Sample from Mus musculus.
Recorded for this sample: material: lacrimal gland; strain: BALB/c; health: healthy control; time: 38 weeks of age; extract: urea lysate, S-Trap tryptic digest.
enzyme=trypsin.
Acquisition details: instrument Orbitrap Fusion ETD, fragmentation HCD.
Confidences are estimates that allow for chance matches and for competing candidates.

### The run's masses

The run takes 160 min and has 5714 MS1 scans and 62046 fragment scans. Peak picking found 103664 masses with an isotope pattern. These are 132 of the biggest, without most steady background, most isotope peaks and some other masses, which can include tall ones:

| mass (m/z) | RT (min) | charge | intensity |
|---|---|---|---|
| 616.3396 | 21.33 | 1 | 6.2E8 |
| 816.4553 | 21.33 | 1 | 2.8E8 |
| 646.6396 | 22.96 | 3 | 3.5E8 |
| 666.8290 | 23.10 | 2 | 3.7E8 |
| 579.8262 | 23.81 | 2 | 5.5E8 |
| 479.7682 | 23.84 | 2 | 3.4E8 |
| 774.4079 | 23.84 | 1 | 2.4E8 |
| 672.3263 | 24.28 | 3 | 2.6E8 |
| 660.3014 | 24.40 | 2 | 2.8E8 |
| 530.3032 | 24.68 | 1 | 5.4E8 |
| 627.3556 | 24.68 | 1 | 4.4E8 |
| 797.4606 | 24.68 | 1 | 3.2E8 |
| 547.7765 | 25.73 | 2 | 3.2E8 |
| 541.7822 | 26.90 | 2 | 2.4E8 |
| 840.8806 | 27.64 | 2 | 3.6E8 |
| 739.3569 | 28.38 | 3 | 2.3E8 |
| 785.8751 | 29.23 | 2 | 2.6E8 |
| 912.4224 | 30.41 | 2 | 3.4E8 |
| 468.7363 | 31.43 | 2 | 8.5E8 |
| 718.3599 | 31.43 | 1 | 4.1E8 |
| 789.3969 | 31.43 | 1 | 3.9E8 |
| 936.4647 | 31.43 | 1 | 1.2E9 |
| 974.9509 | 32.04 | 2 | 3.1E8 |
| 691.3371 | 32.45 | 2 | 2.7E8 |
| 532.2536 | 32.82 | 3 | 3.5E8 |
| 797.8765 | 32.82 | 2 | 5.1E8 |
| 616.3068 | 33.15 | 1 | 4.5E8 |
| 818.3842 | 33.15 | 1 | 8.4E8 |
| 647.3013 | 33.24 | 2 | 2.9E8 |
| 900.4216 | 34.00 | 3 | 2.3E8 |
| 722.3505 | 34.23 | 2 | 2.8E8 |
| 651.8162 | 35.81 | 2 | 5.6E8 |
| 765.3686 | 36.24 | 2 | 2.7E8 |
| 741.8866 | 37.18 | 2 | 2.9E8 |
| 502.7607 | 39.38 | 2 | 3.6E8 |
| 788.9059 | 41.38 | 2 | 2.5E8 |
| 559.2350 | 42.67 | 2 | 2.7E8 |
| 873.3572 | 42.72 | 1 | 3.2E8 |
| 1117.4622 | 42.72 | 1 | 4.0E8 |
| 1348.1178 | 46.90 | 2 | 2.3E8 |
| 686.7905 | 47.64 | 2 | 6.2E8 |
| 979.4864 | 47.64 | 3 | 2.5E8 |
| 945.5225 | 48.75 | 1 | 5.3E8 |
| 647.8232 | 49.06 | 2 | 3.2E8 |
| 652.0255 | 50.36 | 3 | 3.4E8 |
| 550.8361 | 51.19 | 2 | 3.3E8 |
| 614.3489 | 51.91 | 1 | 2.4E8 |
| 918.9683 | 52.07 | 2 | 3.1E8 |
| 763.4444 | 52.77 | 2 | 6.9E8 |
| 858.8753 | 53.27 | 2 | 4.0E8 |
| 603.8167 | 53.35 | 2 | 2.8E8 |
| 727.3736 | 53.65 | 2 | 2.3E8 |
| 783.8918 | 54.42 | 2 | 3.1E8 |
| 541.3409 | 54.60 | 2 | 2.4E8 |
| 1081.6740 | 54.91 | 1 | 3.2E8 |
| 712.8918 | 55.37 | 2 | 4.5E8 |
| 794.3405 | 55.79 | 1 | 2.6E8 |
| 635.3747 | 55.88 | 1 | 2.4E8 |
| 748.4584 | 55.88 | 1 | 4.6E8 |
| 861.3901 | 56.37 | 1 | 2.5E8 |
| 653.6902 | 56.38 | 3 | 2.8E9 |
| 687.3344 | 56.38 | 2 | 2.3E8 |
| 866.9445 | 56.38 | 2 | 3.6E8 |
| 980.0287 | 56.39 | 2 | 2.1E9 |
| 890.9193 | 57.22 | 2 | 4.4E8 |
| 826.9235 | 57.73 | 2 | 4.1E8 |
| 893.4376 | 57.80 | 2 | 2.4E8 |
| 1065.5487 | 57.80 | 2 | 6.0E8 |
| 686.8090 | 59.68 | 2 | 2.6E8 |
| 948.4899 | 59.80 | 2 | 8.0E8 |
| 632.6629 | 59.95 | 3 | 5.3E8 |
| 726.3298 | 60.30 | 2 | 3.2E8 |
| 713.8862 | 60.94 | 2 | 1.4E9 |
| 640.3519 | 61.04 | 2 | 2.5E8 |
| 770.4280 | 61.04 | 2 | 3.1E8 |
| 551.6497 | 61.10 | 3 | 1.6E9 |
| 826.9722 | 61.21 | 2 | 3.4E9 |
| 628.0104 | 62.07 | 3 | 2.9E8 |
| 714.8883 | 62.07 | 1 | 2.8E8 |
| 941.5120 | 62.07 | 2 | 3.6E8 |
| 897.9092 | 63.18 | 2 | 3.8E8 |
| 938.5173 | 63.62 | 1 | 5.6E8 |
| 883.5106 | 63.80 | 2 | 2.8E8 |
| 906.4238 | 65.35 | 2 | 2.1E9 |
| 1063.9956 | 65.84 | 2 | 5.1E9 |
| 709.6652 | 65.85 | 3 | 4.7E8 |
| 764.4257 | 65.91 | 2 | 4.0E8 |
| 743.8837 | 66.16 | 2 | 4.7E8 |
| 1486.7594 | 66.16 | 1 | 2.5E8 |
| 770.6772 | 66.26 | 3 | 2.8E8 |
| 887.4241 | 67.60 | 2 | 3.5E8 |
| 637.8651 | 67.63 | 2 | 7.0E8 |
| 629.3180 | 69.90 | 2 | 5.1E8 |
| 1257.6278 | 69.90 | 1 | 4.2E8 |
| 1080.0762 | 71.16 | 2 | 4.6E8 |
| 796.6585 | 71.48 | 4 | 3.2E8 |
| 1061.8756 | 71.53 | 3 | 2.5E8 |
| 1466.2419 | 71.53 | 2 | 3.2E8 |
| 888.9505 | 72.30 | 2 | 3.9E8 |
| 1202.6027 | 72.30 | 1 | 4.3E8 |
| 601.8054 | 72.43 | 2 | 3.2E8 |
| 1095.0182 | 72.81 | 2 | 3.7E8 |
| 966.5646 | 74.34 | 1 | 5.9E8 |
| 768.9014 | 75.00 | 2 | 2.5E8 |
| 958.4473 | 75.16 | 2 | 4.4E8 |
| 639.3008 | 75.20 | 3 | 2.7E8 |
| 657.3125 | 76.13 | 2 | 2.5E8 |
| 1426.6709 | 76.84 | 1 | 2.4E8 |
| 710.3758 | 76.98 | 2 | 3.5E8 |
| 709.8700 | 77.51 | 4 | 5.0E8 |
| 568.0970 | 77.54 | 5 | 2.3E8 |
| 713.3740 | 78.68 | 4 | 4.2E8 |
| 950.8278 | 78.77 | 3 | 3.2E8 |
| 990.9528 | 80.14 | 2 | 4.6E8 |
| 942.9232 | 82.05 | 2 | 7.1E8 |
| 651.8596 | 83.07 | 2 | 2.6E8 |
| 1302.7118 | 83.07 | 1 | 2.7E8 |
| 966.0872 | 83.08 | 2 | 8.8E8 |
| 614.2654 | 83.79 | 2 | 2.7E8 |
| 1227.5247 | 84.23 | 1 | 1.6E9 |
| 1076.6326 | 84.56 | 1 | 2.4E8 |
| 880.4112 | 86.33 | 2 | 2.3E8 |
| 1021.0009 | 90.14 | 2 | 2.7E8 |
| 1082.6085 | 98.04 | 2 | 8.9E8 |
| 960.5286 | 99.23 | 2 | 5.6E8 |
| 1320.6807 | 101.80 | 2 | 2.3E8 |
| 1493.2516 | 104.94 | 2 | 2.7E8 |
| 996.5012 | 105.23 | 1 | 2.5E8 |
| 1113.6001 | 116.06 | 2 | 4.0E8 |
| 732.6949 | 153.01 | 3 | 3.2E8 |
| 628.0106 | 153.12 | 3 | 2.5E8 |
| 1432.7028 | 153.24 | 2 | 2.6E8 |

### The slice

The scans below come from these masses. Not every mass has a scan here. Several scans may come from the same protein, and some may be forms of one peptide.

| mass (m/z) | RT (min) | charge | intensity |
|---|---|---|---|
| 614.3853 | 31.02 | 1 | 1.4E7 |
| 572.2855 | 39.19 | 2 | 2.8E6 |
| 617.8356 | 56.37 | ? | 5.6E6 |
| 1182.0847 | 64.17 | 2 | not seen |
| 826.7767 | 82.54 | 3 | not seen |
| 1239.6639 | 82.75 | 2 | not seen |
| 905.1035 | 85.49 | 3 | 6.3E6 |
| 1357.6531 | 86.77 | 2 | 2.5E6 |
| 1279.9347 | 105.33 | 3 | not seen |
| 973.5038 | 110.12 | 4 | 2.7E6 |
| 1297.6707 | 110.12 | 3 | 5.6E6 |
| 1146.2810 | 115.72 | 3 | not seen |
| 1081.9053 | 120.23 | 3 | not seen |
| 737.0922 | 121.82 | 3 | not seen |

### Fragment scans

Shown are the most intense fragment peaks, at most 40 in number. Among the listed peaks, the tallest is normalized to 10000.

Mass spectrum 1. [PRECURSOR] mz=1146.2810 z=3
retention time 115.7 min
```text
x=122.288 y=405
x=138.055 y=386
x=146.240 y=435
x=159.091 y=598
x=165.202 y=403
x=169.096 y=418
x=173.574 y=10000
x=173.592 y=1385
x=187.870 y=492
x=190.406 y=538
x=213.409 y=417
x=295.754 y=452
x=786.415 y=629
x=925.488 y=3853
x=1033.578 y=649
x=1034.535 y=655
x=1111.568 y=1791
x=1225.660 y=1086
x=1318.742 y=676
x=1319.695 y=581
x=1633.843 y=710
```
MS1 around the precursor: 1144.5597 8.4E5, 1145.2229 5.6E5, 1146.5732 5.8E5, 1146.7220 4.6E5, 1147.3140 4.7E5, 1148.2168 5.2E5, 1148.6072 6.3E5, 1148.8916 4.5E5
Peak assignments: 925.488: y11, 1111.568: y12 +W, 1033.578: b11, 159.091: W immonium
Leading candidate: LPALEQGPGGLWVWGAPAVAQLLWPAGLGGPGGSR via the M+1 peak, 0.60
From: Valine--tRNA ligase (Vars1, Q9Z1Q9), if the peptide is right

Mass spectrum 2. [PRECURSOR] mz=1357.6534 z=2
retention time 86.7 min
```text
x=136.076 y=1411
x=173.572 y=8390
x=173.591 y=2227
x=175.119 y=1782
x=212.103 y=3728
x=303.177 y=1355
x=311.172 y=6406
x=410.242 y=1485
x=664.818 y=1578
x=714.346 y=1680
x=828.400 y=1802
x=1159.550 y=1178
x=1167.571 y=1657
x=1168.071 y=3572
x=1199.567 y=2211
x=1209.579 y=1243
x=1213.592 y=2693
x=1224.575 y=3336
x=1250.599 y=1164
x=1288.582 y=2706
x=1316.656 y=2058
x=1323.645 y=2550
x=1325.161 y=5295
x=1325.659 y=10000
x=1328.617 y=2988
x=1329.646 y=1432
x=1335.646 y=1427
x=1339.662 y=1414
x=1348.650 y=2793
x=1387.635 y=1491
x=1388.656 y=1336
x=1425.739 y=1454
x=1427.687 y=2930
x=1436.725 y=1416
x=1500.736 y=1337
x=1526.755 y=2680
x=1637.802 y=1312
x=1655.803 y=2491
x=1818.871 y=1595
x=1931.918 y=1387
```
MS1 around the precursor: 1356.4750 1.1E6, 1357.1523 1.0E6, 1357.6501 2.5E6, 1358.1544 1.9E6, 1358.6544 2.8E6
Peak assignments: 175.119: y1 +R, 1288.582: y12, 1387.635: y13 +V, 1500.736: y14 +L, 1637.802: y15 +H, 1199.567: y22^2+, 1213.592: b11, 1425.739: b13 +LV, 1224.575: y12-CH4SO, 1323.645: y13-CH4SO, 1436.725: y14-CH4SO, 1167.571: y22-CH4SO^2+, 1325.161: p-CH4SO^2+, 1348.650: p-NH3^2+, 136.076: Y immonium, 1168.071: y22-CH4SO^2+ 13C, 1325.659: p-CH4SO^2+ 13C
Leading candidate: LTTPTYGDLNHLVSATM(ox)SGVTTC(mmts)LR via the M+1 peak, 0.90
From: Tubulin beta-4B chain (Tubb4b, P68372) (or a close relative)

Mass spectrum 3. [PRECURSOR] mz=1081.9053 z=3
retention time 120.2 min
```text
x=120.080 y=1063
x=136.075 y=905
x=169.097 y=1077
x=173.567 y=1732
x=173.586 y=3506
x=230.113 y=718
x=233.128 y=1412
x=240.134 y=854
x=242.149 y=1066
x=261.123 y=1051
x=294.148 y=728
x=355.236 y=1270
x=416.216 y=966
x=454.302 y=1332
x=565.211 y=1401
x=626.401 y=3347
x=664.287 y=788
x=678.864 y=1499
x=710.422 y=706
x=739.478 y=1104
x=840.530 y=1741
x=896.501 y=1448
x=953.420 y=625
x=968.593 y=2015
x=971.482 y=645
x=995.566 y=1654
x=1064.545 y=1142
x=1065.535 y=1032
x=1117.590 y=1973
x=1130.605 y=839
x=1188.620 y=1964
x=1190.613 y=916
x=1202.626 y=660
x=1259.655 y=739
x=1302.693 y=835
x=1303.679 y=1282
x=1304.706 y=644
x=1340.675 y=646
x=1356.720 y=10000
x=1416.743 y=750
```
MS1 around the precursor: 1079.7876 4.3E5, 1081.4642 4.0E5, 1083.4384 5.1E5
Peak assignments: 626.401: y6, 739.478: y7 +L, 840.530: y8 +T, 968.593: y10 +GA, 1117.590: y11 +C(mmts), 1188.620: y12 +A, 1259.655: y13 +A, 1356.720: y14 +P, 678.864: y14^2+, 242.149: b3 +AAV, 355.236: b4 +L, 454.302: b5 +V, 710.422: b7 +QQ, 896.501: b8 +W, 995.566: b9 +V, 169.097: int PA, 230.113: int GAT, 240.134: int PAA, 136.075: Y immonium
Leading candidate: AAVLVQQWVSYADTELIPAAC(mmts)GATLPALGLR, 0.90
From: Valine--tRNA ligase (Vars1, Q9Z1Q9)

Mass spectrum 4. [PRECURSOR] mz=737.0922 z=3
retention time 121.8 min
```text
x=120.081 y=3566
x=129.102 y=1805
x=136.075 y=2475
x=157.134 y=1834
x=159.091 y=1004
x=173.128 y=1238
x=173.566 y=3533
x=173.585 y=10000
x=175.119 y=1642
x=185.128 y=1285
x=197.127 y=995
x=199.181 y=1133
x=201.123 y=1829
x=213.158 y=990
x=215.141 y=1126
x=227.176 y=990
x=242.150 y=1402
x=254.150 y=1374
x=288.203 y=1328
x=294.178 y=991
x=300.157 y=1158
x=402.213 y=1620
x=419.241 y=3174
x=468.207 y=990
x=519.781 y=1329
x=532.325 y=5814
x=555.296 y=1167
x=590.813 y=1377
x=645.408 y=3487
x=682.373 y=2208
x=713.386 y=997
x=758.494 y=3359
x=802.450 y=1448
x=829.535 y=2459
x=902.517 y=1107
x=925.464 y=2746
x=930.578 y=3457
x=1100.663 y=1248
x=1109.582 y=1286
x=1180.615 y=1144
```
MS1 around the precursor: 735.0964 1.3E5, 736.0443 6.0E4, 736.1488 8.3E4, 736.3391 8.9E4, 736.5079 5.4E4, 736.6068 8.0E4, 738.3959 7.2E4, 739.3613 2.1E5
Peak assignments: 175.119: y1 +R, 419.241: y3 +PF, 532.325: y4 +L, 645.408: y5 +L, 758.494: y6 +L, 829.535: y7 +A, 930.578: y8 +T, 185.128: b2 +LA, 242.150: b3 +G, 925.464: b10, 1109.582: b12 +LA, 1180.615: b13 +A, 402.213: y3-NH3, 157.134: a2, 173.128: int VT-CO, 197.127: int TL-H2O, 199.181: int LL-CO, 201.123: int VT, 215.141: int TL, 227.176: int LL, 300.157: int LAD, 120.081: F immonium
Leading candidate: LAGDAPTLADLAAVTALLLPFR, 0.99
From: Valine--tRNA ligase (Vars1, Q9Z1Q9)

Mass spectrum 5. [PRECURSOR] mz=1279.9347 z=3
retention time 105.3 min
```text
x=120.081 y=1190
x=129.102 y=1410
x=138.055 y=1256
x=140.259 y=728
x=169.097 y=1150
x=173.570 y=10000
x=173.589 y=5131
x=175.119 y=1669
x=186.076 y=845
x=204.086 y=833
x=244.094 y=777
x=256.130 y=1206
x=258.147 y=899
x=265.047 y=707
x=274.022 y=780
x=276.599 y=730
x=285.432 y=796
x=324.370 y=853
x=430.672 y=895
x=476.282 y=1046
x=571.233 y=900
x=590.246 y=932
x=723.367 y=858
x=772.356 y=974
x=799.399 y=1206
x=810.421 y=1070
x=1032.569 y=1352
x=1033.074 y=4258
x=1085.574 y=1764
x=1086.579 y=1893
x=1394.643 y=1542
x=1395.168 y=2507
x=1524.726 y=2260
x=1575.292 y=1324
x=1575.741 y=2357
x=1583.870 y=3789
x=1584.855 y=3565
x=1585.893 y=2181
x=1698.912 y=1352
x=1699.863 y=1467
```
Peak assignments: 175.119: y1 +R, 476.282: y4 +SIT, 1583.870: y15, 1698.912: y16 +D, 1394.643: y25^2+, 1524.726: y27^2+ +PY, 169.097: b2 +AP, 571.233: b6-H2O
Leading candidate: APASLC(mmts)VTPYPEPSEC(mmts)SWKDPEAEAALELALSITR via the M+1 peak, 0.60
From: Valine--tRNA ligase (Vars1, Q9Z1Q9), if the peptide is right

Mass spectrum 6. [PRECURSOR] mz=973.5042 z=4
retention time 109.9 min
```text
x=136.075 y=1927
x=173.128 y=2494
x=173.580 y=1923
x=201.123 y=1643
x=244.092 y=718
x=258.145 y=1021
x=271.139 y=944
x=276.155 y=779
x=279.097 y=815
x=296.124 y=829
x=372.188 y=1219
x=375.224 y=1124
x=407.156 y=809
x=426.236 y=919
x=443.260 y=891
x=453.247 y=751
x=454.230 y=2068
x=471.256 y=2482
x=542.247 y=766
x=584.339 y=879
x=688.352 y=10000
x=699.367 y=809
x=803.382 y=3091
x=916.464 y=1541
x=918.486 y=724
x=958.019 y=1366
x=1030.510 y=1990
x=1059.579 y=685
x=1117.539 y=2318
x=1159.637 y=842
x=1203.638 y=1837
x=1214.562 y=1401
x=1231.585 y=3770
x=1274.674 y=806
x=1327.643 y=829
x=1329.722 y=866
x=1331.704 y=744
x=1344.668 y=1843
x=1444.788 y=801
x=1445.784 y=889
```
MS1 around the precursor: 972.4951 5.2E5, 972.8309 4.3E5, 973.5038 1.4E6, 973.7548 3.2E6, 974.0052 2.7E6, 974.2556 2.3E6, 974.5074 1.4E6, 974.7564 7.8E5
Peak assignments: 276.155: y2 +EK, 375.224: y3 +V, 688.352: y6 +PSE, 803.382: y7 +D, 916.464: y8 +L, 1030.510: y9 +N, 1117.539: y10 +S, 1231.585: y11 +N, 1344.668: y12 +L, 201.123: b2 +SL, 258.145: b3 +G, 372.188: b4 +N, 471.256: b5 +V, 584.339: b6 +I, 699.367: b7 +D, 958.019: b19^2+, 1214.562: y11-NH3, 1327.643: y12-NH3, 453.247: b5-H2O, 454.230: b5-NH3, 173.128: a2, 443.260: a5, 244.092: int DQ, 271.139: int GNV, 279.097: int YD, 407.156: int YDQ, 542.247: int PSEVE, 136.075: Y immonium
Leading candidate: SLGNVIDPLDVIHGVSLQGLYDQLLNSNLDPSEVEK, 0.90
From: Valine--tRNA ligase (Vars1, Q9Z1Q9)

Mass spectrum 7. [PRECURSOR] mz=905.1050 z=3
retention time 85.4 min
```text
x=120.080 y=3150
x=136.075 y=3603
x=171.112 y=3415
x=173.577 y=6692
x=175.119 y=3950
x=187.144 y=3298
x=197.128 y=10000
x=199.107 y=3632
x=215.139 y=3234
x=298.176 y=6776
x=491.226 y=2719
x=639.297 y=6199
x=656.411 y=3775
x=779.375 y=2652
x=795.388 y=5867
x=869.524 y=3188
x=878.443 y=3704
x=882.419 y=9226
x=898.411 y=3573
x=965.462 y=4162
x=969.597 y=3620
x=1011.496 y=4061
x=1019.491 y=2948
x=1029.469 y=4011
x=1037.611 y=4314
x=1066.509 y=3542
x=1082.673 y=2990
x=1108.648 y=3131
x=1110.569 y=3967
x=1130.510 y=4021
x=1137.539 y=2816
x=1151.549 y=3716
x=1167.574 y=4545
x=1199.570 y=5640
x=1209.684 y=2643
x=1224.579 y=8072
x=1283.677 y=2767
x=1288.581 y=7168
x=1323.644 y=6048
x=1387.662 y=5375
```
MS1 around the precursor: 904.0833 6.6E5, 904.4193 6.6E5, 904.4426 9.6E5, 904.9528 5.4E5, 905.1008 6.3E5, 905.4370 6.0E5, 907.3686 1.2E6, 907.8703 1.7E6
Peak assignments: 175.119: y1 +R, 639.297: y5, 795.388: y7 +GV, 882.419: y8 +S, 1029.469: y9 +M(ox), 1130.510: y10 +T, 1288.581: y12 +SA, 1387.662: y13 +V, 1199.570: y22^2+, 215.139: b2 +LT, 965.462: y9-CH4SO, 1066.509: y10-CH4SO, 1137.539: y11-CH4SO, 1224.579: y12-CH4SO, 1323.644: y13-CH4SO, 1167.574: y22-CH4SO^2+, 197.128: b2-H2O, 298.176: b3-H2O, 187.144: a2, 171.112: int TP-CO, 199.107: int TP, 136.075: Y immonium
Leading candidate: LTTPTYGDLNHLVSATM(ox)SGVTTC(mmts)LR, 0.90
From: Tubulin beta-4B chain (Tubb4b, P68372) (or a close relative)

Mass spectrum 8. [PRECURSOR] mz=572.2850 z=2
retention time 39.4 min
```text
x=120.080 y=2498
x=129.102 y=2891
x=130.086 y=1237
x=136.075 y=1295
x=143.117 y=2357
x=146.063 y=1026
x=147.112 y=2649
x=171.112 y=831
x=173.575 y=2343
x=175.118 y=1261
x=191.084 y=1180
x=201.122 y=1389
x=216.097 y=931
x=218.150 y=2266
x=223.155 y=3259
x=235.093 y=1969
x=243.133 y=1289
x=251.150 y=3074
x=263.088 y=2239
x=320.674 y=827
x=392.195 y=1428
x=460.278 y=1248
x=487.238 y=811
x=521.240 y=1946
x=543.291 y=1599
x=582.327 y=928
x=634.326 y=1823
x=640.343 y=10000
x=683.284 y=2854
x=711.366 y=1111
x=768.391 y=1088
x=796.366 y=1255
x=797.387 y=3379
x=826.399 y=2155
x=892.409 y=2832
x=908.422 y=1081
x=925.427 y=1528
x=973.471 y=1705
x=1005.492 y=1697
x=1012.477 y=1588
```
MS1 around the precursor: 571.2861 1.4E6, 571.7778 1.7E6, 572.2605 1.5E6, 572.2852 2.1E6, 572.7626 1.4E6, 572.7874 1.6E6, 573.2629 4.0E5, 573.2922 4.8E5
Peak assignments: 175.118: y1 +R, 543.291: y5, 640.343: y6 +P, 320.674: y6^2+, 768.391: y7 +Q, 263.088: b2 +IC(mmts), 1012.477: y9-H2O, 235.093: a2
Leading candidate: IC(mmts)LQPPPSSR, 0.95
From: Valine--tRNA ligase (Vars1, Q9Z1Q9)
Probable second peptide in the scan: HLDMADLEAK (2+), giving 147.112: y1, 218.150: y2, 251.150: b2, 460.278: y4, 683.284: b6, 796.366: b7, 892.409: y8, 1005.492: y9

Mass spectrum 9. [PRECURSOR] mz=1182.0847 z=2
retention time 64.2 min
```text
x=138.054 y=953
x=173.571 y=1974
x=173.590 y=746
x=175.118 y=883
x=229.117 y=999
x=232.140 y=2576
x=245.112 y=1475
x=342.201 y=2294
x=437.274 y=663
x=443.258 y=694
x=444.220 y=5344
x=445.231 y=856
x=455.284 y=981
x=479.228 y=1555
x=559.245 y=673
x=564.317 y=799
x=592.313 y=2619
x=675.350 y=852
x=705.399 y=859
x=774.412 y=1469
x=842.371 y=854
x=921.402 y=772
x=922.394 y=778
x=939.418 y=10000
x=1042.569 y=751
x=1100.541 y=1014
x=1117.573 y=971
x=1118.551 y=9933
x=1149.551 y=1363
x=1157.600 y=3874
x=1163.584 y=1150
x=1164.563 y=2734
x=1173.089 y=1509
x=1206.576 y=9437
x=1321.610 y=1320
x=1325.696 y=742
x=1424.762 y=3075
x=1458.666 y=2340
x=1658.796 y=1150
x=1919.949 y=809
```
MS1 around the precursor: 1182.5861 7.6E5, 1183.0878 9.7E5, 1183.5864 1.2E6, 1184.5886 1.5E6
Peak assignments: 175.118: y1 +R, 232.140: y2 +G, 444.220: y4 +PD, 559.245: y5 +D, 842.371: y8 +PGE, 939.418: y9 +P, 1206.576: y12 +PAV, 1321.610: y13 +D, 1458.666: y14 +H, 1658.796: y16 +TV, 592.313: b5, 705.399: b6 +I, 1042.569: b9 +TVH, 1157.600: b10 +D, 1325.696: b12 +PA, 1424.762: b13 +V, 1919.949: b18, 921.402: y9-H2O, 922.394: y9-NH3, 564.317: a5, 1173.089: p-H2O^2+, 479.228: int PAYF
Leading candidate: IPAYFITVHDPAVPPGEDPDGR, 0.99
From: Valine--tRNA ligase (Vars1, Q9Z1Q9)

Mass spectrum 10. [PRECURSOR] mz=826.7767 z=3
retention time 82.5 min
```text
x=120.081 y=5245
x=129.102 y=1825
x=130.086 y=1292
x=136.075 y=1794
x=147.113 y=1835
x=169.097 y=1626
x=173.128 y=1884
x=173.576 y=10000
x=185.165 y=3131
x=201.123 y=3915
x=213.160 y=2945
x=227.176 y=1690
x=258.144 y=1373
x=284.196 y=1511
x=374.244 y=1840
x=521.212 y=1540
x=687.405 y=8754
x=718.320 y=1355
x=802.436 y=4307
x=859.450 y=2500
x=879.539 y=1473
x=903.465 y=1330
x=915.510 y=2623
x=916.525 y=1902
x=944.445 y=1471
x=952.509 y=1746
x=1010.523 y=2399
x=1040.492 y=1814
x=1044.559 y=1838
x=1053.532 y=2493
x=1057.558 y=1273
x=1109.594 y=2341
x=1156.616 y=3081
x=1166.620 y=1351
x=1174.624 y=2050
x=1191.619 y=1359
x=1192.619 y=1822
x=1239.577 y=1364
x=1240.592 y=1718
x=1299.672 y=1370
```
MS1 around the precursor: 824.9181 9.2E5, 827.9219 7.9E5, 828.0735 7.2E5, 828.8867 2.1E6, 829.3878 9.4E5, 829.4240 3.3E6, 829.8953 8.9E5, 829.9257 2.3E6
Peak assignments: 147.113: y1 +K, 687.405: y6, 802.436: y7 +D, 915.510: y8 +L, 1044.559: y9 +E, 1191.619: y10 +F, 213.160: b2 +LV, 284.196: b3 +A, 903.465: b9, 1174.624: b12 +IAS, 1166.620: b22^2+, 129.102: y1-H2O, 130.086: y1-NH3, 258.144: y2-NH3, 1156.616: b12-H2O, 185.165: a2, 173.128: int SL-CO, 201.123: int SL, 521.212: int PHGND, 120.081: F immonium, 1192.619: y10 13C
Leading candidate: LVAVPHGNDIASLFELDPTTLQK, 0.90
From: Inositol 1,4,5-trisphosphate-gated calcium channel ITPR3 (Itpr3, P70227)

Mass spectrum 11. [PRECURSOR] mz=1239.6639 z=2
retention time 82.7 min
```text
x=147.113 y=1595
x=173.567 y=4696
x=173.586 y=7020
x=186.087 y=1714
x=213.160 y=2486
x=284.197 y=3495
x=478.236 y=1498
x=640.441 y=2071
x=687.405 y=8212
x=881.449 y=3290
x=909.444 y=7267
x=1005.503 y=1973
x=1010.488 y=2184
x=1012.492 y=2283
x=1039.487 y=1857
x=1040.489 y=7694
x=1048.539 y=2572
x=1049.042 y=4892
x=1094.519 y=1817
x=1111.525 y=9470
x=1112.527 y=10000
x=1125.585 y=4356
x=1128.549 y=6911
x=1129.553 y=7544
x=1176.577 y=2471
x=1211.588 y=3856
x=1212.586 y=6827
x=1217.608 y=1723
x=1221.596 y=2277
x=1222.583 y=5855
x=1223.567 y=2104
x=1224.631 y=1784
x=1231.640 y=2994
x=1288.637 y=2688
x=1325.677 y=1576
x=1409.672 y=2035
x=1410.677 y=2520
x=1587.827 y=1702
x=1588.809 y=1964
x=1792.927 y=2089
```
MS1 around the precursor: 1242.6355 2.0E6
Same neutral mass as scan 10, at another charge and at about the same time. The peaks in common include that scan's b2, b3, y1 and y6.
Peak assignments: 147.113: y1 +K, 687.405: y6, 1048.539: y19^2+, 213.160: b2 +LV, 284.197: b3 +A, 1049.042: y19^2+ 13C
Leading candidate: LVAVPHGNDIASLFELDPTTLQK, 0.60
From: Inositol 1,4,5-trisphosphate-gated calcium channel ITPR3 (Itpr3, P70227), if the peptide is right

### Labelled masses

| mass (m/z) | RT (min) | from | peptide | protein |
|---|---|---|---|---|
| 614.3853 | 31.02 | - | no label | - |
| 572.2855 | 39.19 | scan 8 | IC(mmts)LQPPPSSR | Vars1 |
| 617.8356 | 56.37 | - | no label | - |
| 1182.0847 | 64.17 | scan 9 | IPAYFITVHDPAVPPGEDPDGR | Vars1 |
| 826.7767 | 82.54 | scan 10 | LVAVPHGNDIASLFELDPTTLQK | Itpr3 |
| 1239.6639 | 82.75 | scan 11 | LVAVPHGNDIASLFELDPTTLQK (uncertain) | Itpr3, if the peptide is right |
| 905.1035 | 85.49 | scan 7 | LTTPTYGDLNHLVSATM(ox)SGVTTC(mmts)LR | Tubb4b (or a close relative) |
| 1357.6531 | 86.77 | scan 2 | LTTPTYGDLNHLVSATM(ox)SGVTTC(mmts)LR via the M+1 peak | Tubb4b (or a close relative) |
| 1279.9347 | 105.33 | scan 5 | APASLC(mmts)VTPYPEPSEC(mmts)SWKDPEAEAALELALSITR via the M+1 peak (uncertain) | Vars1, if the peptide is right |
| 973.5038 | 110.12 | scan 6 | SLGNVIDPLDVIHGVSLQGLYDQLLNSNLDPSEVEK | Vars1 |
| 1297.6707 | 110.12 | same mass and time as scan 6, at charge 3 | SLGNVIDPLDVIHGVSLQGLYDQLLNSNLDPSEVEK | Vars1 |
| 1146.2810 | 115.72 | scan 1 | LPALEQGPGGLWVWGAPAVAQLLWPAGLGGPGGSR via the M+1 peak (uncertain) | Vars1, if the peptide is right |
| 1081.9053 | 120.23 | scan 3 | AAVLVQQWVSYADTELIPAAC(mmts)GATLPALGLR | Vars1 |
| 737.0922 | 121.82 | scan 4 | LAGDAPTLADLAAVTALLLPFR | Vars1 |

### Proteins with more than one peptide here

- Scans 3, 4, 6, 8 and 9: 5 peptides of Valine--tRNA ligase (Vars1, Q9Z1Q9). These scans cover residues 40-49, 92-122, 152-173, 730-751 and 865-900 of its 1263 residues. Scans 1 and 5 may belong here too.